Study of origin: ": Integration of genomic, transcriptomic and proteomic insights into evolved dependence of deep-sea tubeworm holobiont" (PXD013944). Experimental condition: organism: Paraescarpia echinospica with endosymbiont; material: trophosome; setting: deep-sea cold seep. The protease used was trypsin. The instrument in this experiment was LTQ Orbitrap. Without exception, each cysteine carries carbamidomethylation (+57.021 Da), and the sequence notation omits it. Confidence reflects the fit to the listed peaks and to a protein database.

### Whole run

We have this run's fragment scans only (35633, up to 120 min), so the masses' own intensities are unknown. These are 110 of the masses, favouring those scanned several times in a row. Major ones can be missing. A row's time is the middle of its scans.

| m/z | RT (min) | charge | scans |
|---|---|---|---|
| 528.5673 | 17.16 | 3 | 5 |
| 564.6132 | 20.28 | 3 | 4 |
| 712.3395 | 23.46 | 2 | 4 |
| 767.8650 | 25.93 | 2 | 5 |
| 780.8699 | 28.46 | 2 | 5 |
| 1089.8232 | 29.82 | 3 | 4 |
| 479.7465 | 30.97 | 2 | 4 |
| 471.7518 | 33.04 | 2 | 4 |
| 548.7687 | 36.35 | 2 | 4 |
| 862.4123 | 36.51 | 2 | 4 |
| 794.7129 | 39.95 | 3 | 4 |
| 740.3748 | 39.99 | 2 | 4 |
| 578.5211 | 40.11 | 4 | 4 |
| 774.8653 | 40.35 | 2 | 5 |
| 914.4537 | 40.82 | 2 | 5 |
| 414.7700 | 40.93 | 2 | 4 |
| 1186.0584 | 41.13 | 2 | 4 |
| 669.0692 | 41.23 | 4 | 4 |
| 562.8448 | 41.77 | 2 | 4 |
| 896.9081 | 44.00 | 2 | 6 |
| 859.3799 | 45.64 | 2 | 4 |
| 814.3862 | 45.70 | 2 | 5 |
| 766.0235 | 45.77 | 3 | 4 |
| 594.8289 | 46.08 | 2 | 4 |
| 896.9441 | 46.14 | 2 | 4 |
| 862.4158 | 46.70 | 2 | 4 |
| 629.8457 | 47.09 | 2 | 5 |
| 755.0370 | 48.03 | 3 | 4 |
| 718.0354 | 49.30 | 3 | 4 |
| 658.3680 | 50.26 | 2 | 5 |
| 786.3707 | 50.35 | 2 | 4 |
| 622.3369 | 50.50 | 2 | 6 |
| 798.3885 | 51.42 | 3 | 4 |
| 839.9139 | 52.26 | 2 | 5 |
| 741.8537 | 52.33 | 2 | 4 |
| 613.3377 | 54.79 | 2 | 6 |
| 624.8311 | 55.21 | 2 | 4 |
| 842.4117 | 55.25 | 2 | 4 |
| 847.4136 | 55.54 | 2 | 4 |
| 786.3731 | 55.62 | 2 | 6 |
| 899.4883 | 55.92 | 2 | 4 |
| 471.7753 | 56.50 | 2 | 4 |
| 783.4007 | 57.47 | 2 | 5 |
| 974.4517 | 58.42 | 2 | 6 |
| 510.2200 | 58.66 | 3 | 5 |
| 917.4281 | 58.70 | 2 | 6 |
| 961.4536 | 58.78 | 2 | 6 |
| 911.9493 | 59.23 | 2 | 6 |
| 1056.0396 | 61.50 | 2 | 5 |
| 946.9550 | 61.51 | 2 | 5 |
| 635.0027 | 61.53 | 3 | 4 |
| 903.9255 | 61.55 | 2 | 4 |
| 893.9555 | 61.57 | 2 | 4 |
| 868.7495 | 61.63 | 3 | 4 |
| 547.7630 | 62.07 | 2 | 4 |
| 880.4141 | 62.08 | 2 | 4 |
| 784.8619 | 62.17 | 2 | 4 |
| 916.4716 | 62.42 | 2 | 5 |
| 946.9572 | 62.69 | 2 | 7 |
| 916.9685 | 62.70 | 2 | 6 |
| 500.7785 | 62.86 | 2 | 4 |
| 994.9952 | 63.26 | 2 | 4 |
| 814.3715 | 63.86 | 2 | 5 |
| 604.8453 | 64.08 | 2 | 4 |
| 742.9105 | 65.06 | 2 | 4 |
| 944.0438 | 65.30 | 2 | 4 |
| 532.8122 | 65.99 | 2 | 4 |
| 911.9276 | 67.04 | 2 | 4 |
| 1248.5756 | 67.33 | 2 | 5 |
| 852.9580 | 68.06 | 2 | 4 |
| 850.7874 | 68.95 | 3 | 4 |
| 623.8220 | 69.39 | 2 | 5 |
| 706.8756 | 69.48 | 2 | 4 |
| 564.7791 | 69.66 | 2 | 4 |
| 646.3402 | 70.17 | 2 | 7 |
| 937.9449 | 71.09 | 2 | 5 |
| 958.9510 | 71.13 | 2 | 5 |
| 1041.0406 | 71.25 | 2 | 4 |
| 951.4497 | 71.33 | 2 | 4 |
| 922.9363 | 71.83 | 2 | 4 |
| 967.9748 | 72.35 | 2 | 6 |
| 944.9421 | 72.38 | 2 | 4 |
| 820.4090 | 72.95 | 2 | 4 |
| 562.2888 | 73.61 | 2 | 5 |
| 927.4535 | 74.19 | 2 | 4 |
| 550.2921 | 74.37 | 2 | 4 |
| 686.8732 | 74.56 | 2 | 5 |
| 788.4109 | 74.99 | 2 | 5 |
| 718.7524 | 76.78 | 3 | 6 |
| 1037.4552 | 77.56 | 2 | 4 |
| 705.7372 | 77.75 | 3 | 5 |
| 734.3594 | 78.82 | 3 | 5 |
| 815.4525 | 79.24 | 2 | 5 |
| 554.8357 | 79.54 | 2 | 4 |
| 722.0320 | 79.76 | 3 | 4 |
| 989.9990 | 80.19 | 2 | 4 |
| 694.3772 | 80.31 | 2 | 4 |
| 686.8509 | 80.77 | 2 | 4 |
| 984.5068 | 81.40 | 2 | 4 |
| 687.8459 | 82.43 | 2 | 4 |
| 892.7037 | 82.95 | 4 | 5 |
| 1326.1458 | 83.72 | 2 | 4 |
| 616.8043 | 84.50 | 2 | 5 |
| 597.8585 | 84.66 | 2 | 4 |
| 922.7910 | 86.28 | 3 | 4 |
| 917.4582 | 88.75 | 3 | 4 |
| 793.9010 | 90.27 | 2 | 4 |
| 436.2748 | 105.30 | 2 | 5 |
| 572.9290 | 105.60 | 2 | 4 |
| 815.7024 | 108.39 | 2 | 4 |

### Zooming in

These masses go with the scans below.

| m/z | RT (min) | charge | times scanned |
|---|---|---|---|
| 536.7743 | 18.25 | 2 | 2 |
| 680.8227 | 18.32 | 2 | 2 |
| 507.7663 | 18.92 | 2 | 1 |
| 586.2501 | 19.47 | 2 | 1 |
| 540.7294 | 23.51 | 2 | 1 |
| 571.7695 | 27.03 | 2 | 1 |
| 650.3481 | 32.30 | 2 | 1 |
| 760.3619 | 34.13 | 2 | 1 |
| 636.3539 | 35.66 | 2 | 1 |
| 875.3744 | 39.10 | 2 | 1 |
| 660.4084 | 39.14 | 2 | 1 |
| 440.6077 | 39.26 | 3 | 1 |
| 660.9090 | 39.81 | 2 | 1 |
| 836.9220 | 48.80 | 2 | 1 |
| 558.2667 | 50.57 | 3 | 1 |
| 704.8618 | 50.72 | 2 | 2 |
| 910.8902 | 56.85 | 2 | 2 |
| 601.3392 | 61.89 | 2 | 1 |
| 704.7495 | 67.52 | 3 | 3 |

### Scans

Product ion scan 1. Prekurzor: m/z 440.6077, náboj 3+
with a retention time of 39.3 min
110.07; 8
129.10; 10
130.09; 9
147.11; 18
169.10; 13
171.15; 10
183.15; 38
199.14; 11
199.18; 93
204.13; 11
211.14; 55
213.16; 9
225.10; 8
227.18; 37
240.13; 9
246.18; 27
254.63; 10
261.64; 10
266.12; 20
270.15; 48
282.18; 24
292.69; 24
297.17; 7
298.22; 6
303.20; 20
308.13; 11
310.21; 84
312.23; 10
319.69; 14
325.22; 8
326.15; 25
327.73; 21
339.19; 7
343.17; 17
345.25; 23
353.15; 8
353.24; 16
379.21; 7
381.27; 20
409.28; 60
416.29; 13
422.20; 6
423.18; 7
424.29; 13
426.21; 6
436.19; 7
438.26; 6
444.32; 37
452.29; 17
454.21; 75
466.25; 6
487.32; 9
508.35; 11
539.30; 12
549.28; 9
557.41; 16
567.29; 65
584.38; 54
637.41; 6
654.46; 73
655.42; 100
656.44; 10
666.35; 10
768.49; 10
Peaks accounted for:
- 147.11: y1 +K
- 246.18: y2 +V
- 345.25: y3 +V
- 444.32: y4 +V
- 557.41: y5 +I
- 654.46: y6 +P
- 327.73: y6^2+
- 326.15: b3 +TSH
- 454.21: b4 +Q
- 567.29: b5 +L
- 129.10: y1-H2O
- 130.09: y1-NH3
- 308.13: b3-H2O
- 436.19: b4-H2O
- 549.28: b5-H2O
- 426.21: a4
- 539.30: a5
- 310.21: int. LVP
- 312.23: int. IVV
- 409.28: int. VPIV
- 508.35: int. PIVVV
- 110.07: immonium H
Peptide candidates:
1. TSHQLVPIVVVK - 0.99
Looks chimeric with: LIAPALVGK (2+), giving y2 204.13, b2 227.18, b3 298.22, y3 303.20, y4 416.29, y5 487.32, y6 584.38

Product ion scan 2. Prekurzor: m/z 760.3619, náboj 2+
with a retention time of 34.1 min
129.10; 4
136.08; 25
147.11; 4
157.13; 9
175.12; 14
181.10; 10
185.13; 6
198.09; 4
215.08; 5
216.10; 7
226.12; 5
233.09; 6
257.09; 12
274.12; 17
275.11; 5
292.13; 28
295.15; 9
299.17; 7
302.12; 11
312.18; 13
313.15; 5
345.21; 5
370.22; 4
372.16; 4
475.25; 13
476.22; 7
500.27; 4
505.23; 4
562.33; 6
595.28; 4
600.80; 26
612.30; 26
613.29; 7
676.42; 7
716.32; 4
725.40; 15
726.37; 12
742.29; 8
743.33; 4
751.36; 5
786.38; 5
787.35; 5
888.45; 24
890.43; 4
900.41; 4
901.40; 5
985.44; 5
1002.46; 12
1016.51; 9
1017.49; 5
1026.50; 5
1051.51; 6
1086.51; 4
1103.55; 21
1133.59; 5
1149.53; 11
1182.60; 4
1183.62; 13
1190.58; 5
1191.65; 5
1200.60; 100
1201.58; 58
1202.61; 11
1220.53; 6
Peaks accounted for:
- 175.12: y1 +R
- 312.18: y2 +H
- 475.25: y3 +Y
- 612.30: y4 +H
- 725.40: y5 +L
- 888.45: y6 +Y
- 1016.51: y7 +Q
- 292.13: b2 +QY
- 295.15: y2-NH3
- 595.28: y4-NH3
- 274.12: b2-H2O
- 275.11: b2-NH3
- 372.16: b3-NH3
- 751.36: p-H2O^2+
- 136.08: immonium Y
Peptide candidates:
1. QYPN[Deamidated]QYLHYHR - 0.55
2. QYPNQ[Deamidated]YLHYHR - 0.25
3. QYPNQYLHYHR as its M+1 isotope - 0.10

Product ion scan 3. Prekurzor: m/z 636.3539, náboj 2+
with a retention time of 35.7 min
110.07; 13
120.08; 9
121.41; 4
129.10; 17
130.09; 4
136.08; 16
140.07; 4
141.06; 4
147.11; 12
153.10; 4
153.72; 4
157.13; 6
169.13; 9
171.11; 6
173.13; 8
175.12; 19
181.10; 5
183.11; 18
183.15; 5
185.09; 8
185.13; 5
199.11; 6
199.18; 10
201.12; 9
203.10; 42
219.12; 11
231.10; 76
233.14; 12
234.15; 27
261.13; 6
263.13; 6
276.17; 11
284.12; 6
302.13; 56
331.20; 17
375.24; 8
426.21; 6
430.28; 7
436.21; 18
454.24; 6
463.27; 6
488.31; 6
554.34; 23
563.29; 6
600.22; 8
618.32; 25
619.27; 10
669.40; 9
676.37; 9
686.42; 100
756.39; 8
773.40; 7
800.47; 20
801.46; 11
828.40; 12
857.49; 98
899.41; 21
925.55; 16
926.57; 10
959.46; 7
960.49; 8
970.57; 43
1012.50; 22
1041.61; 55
Peaks accounted for:
- 175.12: y1 +R
- 276.17: y2 +T
- 375.24: y3 +V
- 488.31: y4 +L
- 686.42: y6 +PT
- 800.47: y7 +N
- 857.49: y8 +G
- 970.57: y9 +L
- 1041.61: y10 +A
- 231.10: b2 +TE
- 302.13: b3 +A
- 669.40: y6-NH3
- 203.10: a2
- 157.13: int. AL-CO
- 171.11: int. LG
- 173.13: int. VT-CO
- 181.10: int. PT-H2O
- 183.11: int. VT-H2O
- 185.13: int. AL
- 199.11: int. PT
- 201.12: int. VT
Peptide candidates:
1. TEALGNPTLVTR - 0.99

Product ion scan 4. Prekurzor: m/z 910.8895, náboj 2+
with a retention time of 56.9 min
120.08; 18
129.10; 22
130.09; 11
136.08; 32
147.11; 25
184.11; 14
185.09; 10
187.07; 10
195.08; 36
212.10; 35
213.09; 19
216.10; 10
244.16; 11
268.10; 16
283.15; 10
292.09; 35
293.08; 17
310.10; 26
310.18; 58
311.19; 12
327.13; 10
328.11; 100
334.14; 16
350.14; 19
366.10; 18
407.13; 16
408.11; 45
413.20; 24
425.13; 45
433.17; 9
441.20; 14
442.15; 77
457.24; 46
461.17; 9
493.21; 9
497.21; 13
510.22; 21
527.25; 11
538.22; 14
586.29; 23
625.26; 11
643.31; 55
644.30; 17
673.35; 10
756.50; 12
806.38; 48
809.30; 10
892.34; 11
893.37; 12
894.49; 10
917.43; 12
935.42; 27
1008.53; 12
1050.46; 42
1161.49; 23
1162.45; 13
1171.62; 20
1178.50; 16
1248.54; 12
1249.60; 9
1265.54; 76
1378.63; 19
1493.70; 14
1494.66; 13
Peaks accounted for:
- 147.11: y1 +K
- 310.18: y2 +Y
- 457.24: y3 +F
- 586.29: y4 +E
- 643.31: y5 +G
- 806.38: y6 +Y
- 935.42: y7 +E
- 1050.46: y8 +D
- 1178.50: y9 +Q
- 1265.54: y10 +S
- 1378.63: y11 +I
- 212.10: b2 +NP
- 327.13: b3 +D
- 442.15: b4 +D
- 129.10: y1-H2O
- 130.09: y1-NH3
- 917.43: y7-H2O
- 1161.49: y9-NH3
- 1248.54: y10-NH3
- 195.08: b2-NH3
- 310.10: b3-NH3
- 425.13: b4-NH3
- 538.22: b5-NH3
- 625.26: b6-NH3
- 184.11: a2
- 185.09: int. PD-CO
- 187.07: int. GE
- 213.09: int. PD
- 216.10: int. SQ
- 328.11: int. PDD
- 334.14: int. GEF
- 350.14: int. EYG
- 441.20: int. PDDI
- 120.08: immonium F
- 136.08: immonium Y
Peptide candidates:
1. NPDDISQDEYGEFYK as its M+1 isotope - 0.99

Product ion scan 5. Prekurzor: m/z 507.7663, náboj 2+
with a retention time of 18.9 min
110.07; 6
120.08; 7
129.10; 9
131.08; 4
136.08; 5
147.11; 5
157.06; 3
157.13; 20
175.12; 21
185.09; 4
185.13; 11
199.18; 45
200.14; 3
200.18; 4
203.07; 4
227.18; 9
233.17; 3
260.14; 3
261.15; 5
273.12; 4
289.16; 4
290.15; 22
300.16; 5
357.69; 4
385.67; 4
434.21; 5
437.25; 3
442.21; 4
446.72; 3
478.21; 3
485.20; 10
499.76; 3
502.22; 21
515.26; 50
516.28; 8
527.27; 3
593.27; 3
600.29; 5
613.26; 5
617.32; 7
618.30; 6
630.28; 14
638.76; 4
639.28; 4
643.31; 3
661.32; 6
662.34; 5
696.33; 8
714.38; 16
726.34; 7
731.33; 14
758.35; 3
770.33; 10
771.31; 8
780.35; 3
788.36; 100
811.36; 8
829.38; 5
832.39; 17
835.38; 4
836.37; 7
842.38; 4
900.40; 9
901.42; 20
Peaks accounted for:
- 175.12: y1 +R
- 290.15: y2 +D
- 502.22: y4 +PD
- 630.28: y5 +Q
- 731.33: y6 +T
- 788.36: y7 +G
- 227.18: b2 +II
- 273.12: y2-NH3
- 485.20: y4-NH3
- 613.26: y5-NH3
- 385.67: y7-H2O^2+
- 199.18: a2
Peptide candidates:
1. IIGTQPDDR - 0.99

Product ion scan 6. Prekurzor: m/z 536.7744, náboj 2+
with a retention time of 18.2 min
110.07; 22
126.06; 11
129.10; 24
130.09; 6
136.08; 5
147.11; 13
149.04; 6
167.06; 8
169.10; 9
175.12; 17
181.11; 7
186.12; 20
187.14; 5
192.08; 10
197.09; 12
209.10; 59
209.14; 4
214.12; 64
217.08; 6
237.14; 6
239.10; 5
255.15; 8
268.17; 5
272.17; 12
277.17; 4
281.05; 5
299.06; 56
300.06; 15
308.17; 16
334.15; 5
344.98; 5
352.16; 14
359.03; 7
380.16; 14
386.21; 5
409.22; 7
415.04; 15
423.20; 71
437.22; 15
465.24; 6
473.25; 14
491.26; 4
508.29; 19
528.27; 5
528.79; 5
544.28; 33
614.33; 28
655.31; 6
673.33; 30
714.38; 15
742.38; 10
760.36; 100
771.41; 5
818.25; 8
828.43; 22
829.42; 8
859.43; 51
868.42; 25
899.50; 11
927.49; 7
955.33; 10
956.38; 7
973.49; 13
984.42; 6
Peaks accounted for:
- 175.12: y1 +R
- 272.17: y2 +P
- 386.21: y3 +N
- 473.25: y4 +S
- 544.28: y5 +A
- 673.33: y6 +E
- 760.36: y7 +S
- 859.43: y8 +V
- 214.12: b2 +VN
- 255.15: y2-NH3
- 655.31: y6-H2O
- 197.09: b2-NH3
- 186.12: a2
Peptide candidates:
1. VNVSEASNPR - 0.99

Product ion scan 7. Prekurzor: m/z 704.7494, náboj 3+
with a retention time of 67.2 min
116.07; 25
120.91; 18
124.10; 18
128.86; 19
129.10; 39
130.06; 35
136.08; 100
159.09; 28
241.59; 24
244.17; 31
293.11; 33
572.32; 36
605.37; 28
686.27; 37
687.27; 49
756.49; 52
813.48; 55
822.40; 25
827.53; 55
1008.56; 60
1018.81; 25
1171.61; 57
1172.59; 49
Peaks accounted for: none made
Peptide candidates: no confident match

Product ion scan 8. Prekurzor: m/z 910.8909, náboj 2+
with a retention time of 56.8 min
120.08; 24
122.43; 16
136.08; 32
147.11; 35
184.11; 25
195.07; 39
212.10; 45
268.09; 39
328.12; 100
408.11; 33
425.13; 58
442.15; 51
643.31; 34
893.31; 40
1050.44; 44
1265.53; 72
Peaks accounted for:
- 147.11: y1 +K
- 643.31: y5
- 1050.44: y8 +DEY
- 1265.53: y10 +SQ
- 212.10: b2 +NP
- 442.15: b4 +DD
- 195.07: b2-NH3
- 425.13: b4-NH3
- 184.11: a2
- 328.12: int. PDD
- 120.08: immonium F
- 136.08: immonium Y
Peptide candidates:
1. NPDDISQDEYGEFYK as its M+1 isotope - 0.90

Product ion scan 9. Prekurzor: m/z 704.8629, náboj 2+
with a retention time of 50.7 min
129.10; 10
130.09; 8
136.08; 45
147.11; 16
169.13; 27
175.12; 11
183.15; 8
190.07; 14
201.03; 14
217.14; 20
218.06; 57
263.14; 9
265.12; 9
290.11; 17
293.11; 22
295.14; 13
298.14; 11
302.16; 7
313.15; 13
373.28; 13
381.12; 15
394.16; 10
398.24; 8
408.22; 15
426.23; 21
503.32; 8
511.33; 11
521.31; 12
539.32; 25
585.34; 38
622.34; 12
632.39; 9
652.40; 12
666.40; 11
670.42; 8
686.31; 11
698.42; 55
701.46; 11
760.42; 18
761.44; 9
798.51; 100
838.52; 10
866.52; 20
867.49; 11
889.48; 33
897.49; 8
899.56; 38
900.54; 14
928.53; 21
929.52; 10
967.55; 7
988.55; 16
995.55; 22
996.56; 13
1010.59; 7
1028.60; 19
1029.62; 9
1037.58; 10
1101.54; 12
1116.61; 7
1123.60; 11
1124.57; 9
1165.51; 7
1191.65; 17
Peaks accounted for:
- 147.11: y1 +K
- 373.28: y3 +LL
- 701.46: y7
- 798.51: y8 +P
- 899.56: y9 +T
- 1028.60: y10 +E
- 1191.65: y11 +Y
- 218.06: b2 +GC
- 381.12: b3 +Y
- 129.10: y1-H2O
- 130.09: y1-NH3
- 1010.59: y10-H2O
- 190.07: a2
- 313.15: int. TPGG
- 394.16: int. YET
- 539.32: int. PGGTIL
- 136.08: immonium Y
Peptide candidates:
1. GCYETPGGTILLK - 0.99

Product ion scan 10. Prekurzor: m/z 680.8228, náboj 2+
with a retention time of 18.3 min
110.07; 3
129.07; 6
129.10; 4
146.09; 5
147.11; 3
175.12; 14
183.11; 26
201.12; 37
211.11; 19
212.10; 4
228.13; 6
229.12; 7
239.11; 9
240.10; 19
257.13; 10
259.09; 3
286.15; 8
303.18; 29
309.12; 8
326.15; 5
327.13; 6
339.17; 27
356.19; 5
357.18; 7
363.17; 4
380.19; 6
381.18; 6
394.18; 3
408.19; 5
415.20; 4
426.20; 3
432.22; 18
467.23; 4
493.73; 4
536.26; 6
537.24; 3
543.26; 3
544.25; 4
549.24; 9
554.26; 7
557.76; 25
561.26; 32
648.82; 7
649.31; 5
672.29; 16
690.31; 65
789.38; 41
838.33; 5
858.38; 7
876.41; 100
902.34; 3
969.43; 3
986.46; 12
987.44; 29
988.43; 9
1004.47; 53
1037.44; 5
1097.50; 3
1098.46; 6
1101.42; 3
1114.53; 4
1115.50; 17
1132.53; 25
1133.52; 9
Peaks accounted for:
- 175.12: y1 +R
- 303.18: y2 +Q
- 432.22: y3 +E
- 561.26: y4 +E
- 690.31: y5 +E
- 789.38: y6 +V
- 876.41: y7 +S
- 1004.47: y8 +Q
- 1132.53: y9 +Q
- 229.12: b2 +EV
- 357.18: b3 +Q
- 286.15: y2-NH3
- 415.20: y3-NH3
- 543.26: y4-H2O
- 858.38: y7-H2O
- 986.46: y8-H2O
- 987.44: y8-NH3
- 493.73: y8-H2O^2+
- 1115.50: y9-NH3
- 557.76: y9-H2O^2+
- 211.11: b2-H2O
- 339.17: b3-H2O
- 467.23: b4-H2O
- 554.26: b5-H2O
- 201.12: a2
- 228.13: int. VQ
- 257.13: int. QQ
- 259.09: int. EE
- 356.19: int. VQQ
Peptide candidates:
1. EVQQSVEEEQR - 0.99

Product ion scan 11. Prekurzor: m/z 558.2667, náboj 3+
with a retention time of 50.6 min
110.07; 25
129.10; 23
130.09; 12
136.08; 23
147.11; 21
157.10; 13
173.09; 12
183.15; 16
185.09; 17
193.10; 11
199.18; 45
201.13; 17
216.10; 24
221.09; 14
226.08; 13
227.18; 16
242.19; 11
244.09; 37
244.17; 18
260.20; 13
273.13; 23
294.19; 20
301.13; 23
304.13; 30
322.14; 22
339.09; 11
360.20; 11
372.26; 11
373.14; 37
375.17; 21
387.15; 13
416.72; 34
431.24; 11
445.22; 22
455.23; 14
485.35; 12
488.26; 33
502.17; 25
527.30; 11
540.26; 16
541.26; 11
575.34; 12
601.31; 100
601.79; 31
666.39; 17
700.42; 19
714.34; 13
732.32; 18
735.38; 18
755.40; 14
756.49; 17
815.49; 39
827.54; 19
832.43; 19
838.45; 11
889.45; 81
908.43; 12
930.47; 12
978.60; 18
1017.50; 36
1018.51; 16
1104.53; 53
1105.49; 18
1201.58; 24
Peaks accounted for:
- 147.11: y1 +K
- 431.24: y3 +HF
- 488.26: y4 +G
- 700.42: y6 +VL
- 930.47: y8 +DD
- 1017.50: y9 +S
- 1104.53: y10 +S
- 1201.58: y11 +P
- 244.09: b2 +NE
- 373.14: b3 +E
- 129.10: y1-H2O
- 130.09: y1-NH3
- 226.08: b2-H2O
- 216.10: a2
- 387.15: int. PSSD
- 110.07: immonium H
Peptide candidates:
1. NEEVPSSDDVLGHFK - 0.99

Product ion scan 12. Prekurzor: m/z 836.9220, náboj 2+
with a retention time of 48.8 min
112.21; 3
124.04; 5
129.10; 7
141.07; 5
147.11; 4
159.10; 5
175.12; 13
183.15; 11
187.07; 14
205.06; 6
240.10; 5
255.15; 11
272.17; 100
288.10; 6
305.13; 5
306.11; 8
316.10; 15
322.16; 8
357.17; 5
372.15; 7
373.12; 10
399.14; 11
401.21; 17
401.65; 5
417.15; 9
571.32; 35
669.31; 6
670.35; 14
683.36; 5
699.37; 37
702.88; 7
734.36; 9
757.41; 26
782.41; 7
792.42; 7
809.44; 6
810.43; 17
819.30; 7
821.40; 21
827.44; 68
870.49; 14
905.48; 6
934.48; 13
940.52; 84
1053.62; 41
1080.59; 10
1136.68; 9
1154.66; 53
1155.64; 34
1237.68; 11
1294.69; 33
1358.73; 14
Peaks accounted for:
- 175.12: y1 +R
- 272.17: y2 +P
- 401.21: y3 +E
- 571.32: y5 +GL
- 699.37: y6 +Q
- 827.44: y7 +Q
- 940.52: y8 +L
- 1053.62: y9 +L
- 1154.66: y10 +T
- 1358.73: y12 +GM[Oxidation]
- 187.07: b2 +GE
- 372.15: b4 +QG
- 255.15: y2-NH3
- 809.44: y7-H2O
- 810.43: y7-NH3
- 1237.68: y11-CH4SO
- 205.06: int. GM[Oxidation]
Peptide candidates:
1. GEQGM[Oxidation]TLLQQGLEPR - 0.99

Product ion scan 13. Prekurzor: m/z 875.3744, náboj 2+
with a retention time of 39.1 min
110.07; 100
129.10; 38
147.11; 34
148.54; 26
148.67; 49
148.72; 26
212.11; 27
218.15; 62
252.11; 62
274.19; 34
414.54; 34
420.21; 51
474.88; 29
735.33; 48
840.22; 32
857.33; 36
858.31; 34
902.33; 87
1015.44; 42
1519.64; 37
Peaks accounted for:
- 147.11: y1 +K
- 218.15: y2 +A
- 420.21: y4 +SD
- 735.33: y6 +WE
- 252.11: b2 +HN
- 902.33: b7
- 129.10: y1-H2O
- 110.07: immonium H
Peptide candidates:
1. HNDDEQYIWESDAK - 0.90

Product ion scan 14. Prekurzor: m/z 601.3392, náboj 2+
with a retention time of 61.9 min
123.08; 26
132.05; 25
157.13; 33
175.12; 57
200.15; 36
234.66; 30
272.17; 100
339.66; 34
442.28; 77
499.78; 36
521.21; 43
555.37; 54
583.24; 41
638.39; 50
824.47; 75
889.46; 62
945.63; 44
Peaks accounted for:
- 175.12: y1 +R
- 272.17: y2 +P
- 442.28: y4 +GI
- 555.37: y5 +I
- 157.13: a2
Peptide candidates:
1. IAQWM[Oxidation]IGIPR as its M+1 isotope - 0.40

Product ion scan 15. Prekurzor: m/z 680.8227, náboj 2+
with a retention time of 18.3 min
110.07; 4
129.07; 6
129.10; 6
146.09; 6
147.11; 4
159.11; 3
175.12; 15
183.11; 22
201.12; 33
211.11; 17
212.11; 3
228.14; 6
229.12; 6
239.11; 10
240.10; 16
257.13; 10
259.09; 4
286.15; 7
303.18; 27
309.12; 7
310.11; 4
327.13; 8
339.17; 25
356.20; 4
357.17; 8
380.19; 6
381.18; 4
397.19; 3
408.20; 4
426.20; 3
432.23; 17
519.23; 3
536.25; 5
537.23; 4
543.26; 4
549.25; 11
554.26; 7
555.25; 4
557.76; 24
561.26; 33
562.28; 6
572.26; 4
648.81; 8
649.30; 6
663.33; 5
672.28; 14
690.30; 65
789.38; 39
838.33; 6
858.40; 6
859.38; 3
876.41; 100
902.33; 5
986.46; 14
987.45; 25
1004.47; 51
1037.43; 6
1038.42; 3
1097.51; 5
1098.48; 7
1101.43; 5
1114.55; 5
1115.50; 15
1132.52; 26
Same precursor as scan 10 and at about the same time. Recurring here: that scan's y2, y3, y4, y5, y6, y7, y8 and y9.
Peaks accounted for:
- 175.12: y1 +R
- 303.18: y2 +Q
- 432.23: y3 +E
- 561.26: y4 +E
- 690.30: y5 +E
- 789.38: y6 +V
- 876.41: y7 +S
- 1004.47: y8 +Q
- 1132.52: y9 +Q
- 229.12: b2 +EV
- 357.17: b3 +Q
- 286.15: y2-NH3
- 543.26: y4-H2O
- 858.40: y7-H2O
- 859.38: y7-NH3
- 986.46: y8-H2O
- 987.45: y8-NH3
- 1115.50: y9-NH3
- 557.76: y9-H2O^2+
- 211.11: b2-H2O
- 339.17: b3-H2O
- 554.26: b5-H2O
- 201.12: a2
- 228.14: int. VQ
- 257.13: int. QQ
- 259.09: int. EE
Peptide candidates:
1. EVQQSVEEEQR - 0.99

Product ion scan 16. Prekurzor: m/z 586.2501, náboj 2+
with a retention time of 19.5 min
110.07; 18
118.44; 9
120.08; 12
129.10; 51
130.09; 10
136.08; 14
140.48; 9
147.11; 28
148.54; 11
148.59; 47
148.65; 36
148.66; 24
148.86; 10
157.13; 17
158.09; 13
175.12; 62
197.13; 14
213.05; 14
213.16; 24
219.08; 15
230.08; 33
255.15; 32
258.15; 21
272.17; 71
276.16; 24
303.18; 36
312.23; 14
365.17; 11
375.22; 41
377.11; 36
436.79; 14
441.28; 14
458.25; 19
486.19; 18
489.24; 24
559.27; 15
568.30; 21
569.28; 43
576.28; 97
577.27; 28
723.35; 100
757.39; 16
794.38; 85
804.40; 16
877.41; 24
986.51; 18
Peaks accounted for:
- 175.12: y1 +R
- 303.18: y2 +Q
- 489.24: y4 +GE
- 576.28: y5 +S
- 723.35: y6 +F
- 794.38: y7 +A
- 230.08: b2 +DN
- 377.11: b3 +M[Oxidation]
- 158.09: y1-NH3
- 213.05: b2-NH3
- 120.08: immonium F
Peptide candidates:
1. DNM[Oxidation]AFSGEQR as its M+1 isotope - 0.99

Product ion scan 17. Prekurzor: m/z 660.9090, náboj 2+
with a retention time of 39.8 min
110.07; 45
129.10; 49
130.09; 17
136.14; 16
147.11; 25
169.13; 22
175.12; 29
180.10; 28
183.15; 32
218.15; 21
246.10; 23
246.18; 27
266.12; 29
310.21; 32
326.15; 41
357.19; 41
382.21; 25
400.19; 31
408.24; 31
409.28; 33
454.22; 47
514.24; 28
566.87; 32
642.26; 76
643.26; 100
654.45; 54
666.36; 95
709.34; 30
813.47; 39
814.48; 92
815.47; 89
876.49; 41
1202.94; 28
Peaks accounted for:
- 147.11: y1 +K
- 246.18: y2 +V
- 654.45: y6
- 326.15: b3 +TSH
- 666.36: b6 +QLV
- 382.21: b7^2+ +P
- 876.49: b8 +I
- 129.10: y1-H2O
- 130.09: y1-NH3
- 310.21: int. LVP
- 409.28: int. VPIV
- 110.07: immonium H
Peptide candidates:
1. TSHQLVPIVVVK as its M+1 isotope - 0.99

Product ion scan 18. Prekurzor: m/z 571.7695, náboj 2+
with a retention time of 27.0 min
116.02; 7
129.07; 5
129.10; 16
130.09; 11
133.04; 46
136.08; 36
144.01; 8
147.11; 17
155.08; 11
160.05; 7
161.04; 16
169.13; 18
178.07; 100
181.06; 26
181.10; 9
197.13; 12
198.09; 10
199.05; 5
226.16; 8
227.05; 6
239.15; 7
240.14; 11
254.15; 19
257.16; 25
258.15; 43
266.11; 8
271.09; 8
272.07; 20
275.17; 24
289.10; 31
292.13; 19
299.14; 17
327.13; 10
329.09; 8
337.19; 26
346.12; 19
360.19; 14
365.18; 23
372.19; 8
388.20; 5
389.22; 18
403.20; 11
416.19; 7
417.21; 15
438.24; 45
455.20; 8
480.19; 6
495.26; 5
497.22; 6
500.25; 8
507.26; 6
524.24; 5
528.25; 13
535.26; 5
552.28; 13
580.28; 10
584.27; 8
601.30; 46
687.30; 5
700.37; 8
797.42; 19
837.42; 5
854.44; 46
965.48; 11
Peaks accounted for:
- 147.11: y1 +K
- 275.17: y2 +Q
- 438.24: y3 +Y
- 601.30: y4 +Y
- 700.37: y5 +V
- 797.42: y6 +P
- 854.44: y7 +G
- 289.10: b2 +CQ
- 346.12: b3 +G
- 129.10: y1-H2O
- 130.09: y1-NH3
- 257.16: y2-H2O
- 258.15: y2-NH3
- 584.27: y4-NH3
- 837.42: y7-NH3
- 965.48: y8-NH3
- 271.09: b2-H2O
- 272.07: b2-NH3
- 329.09: b3-NH3
- 524.24: b5-H2O
- 687.30: b6-H2O
- 133.04: a1
- 155.08: int. GP
- 169.13: int. PV-CO
- 197.13: int. PV
- 254.15: int. GPV
- 292.13: int. YQ
- 299.14: int. YY-CO
- 327.13: int. YY
- 360.19: int. PVY
- 417.21: int. GPVY
- 455.20: int. YYQ
- 136.08: immonium Y
Peptide candidates:
1. CQGPVYYQK - 0.99

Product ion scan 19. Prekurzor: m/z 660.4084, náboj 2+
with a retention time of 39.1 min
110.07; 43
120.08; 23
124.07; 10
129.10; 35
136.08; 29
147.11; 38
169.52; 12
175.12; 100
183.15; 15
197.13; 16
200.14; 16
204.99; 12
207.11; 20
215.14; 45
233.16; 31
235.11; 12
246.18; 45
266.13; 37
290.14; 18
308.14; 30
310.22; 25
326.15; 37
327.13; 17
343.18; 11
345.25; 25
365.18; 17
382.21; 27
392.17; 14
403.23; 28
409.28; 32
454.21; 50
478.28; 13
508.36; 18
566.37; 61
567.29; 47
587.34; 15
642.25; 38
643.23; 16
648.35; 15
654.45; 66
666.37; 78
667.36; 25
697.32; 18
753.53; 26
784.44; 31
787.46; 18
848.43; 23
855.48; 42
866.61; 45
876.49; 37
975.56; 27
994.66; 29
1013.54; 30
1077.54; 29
The same neutral mass as scan 1, at another charge and at about the same time. Shared peaks include that scan's b3, b4, b5, y1, y2, y3 and y6.
Peaks accounted for:
- 147.11: y1 +K
- 246.18: y2 +V
- 345.25: y3 +V
- 654.45: y6 +PIV
- 753.53: y7 +V
- 866.61: y8 +L
- 994.66: y9 +Q
- 566.37: y10^2+ +H
- 326.15: b3 +TSH
- 454.21: b4 +Q
- 567.29: b5 +L
- 382.21: b7^2+ +VP
- 876.49: b8 +I
- 975.56: b9 +V
- 587.34: b11^2+ +VV
- 129.10: y1-H2O
- 308.14: b3-H2O
- 648.35: b6-H2O
- 197.13: int. VP
- 266.13: int. HQ
- 409.28: int. VPIV
- 478.28: int. HQLV
- 110.07: immonium H
Peptide candidates:
1. TSHQLVPIVVVK - 0.99

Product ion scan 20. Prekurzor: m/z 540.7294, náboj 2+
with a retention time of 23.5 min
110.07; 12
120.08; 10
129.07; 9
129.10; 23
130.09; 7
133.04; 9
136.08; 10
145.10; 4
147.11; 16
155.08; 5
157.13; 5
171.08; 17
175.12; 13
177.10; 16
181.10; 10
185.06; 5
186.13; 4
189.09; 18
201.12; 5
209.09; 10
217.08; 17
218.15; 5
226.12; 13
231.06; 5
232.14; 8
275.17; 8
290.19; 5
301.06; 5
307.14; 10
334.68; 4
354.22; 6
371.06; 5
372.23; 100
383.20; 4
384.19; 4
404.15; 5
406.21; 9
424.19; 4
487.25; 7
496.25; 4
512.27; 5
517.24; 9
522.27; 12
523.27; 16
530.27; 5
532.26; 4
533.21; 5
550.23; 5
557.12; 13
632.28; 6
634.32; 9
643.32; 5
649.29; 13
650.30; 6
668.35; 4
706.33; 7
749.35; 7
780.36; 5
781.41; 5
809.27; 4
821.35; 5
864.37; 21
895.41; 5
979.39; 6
Peaks accounted for:
- 147.11: y1 +K
- 218.15: y2 +A
- 275.17: y3 +G
- 372.23: y4 +P
- 487.25: y5 +D
- 634.32: y6 +F
- 749.35: y7 +D
- 864.37: y8 +D
- 979.39: y9 +D
- 217.08: b2 +TD
- 129.10: y1-H2O
- 130.09: y1-NH3
- 201.12: y2-NH3
- 189.09: a2
- 226.12: int. PGA
- 120.08: immonium F
Peptide candidates:
1. TDDDFDPGAK - 0.99

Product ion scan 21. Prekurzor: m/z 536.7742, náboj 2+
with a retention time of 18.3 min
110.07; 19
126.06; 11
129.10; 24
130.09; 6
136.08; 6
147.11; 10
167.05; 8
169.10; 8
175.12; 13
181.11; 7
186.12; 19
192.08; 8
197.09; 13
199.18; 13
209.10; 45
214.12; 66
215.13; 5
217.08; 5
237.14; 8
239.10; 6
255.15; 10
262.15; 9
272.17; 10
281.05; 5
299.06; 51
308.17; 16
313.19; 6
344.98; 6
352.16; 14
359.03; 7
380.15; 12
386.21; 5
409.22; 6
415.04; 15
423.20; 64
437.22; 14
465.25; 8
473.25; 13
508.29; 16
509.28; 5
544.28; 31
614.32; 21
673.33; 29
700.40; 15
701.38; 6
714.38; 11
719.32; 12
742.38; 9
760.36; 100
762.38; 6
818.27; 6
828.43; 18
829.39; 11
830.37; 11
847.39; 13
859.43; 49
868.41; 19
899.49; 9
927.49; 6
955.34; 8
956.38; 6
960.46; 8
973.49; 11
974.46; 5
The same precursor as scan 6 and at about the same time. Recurring here: scan 6's y1, y2, y3, y4, y5, y6, y7 and y8.
Peaks accounted for:
- 175.12: y1 +R
- 272.17: y2 +P
- 386.21: y3 +N
- 473.25: y4 +S
- 544.28: y5 +A
- 673.33: y6 +E
- 760.36: y7 +S
- 859.43: y8 +V
- 973.49: y9 +N
- 214.12: b2 +VN
- 313.19: b3 +V
- 255.15: y2-NH3
- 197.09: b2-NH3
- 186.12: a2
Peptide candidates:
1. VNVSEASNPR - 0.99

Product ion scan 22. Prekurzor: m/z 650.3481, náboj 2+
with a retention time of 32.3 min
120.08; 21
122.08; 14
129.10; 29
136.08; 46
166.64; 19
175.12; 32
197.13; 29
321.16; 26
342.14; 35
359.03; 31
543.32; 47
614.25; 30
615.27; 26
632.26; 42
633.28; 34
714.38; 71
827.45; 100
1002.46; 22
Peaks accounted for: none made
Peptide candidates: no confident match

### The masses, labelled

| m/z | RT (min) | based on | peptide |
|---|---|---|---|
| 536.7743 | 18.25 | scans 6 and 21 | VNVSEASNPR |
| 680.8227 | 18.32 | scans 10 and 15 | EVQQSVEEEQR |
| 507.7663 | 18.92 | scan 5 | IIGTQPDDR |
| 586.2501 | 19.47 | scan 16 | DNM[Oxidation]AFSGEQR as its M+1 isotope |
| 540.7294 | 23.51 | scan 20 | TDDDFDPGAK |
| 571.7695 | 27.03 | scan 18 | CQGPVYYQK |
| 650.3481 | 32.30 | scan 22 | unassigned |
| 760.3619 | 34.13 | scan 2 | QYPN[Deamidated]QYLHYHR (uncertain) |
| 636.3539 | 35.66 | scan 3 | TEALGNPTLVTR |
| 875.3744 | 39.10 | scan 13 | HNDDEQYIWESDAK |
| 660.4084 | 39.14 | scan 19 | TSHQLVPIVVVK |
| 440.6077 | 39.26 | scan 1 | TSHQLVPIVVVK |
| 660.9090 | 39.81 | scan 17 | TSHQLVPIVVVK as its M+1 isotope |
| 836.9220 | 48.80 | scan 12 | GEQGM[Oxidation]TLLQQGLEPR |
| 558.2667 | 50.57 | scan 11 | NEEVPSSDDVLGHFK |
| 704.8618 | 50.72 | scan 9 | GCYETPGGTILLK |
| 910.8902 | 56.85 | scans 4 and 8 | NPDDISQDEYGEFYK as its M+1 isotope |
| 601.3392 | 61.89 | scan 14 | IAQWM[Oxidation]IGIPR as its M+1 isotope (only a guess) |
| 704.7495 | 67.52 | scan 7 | unassigned |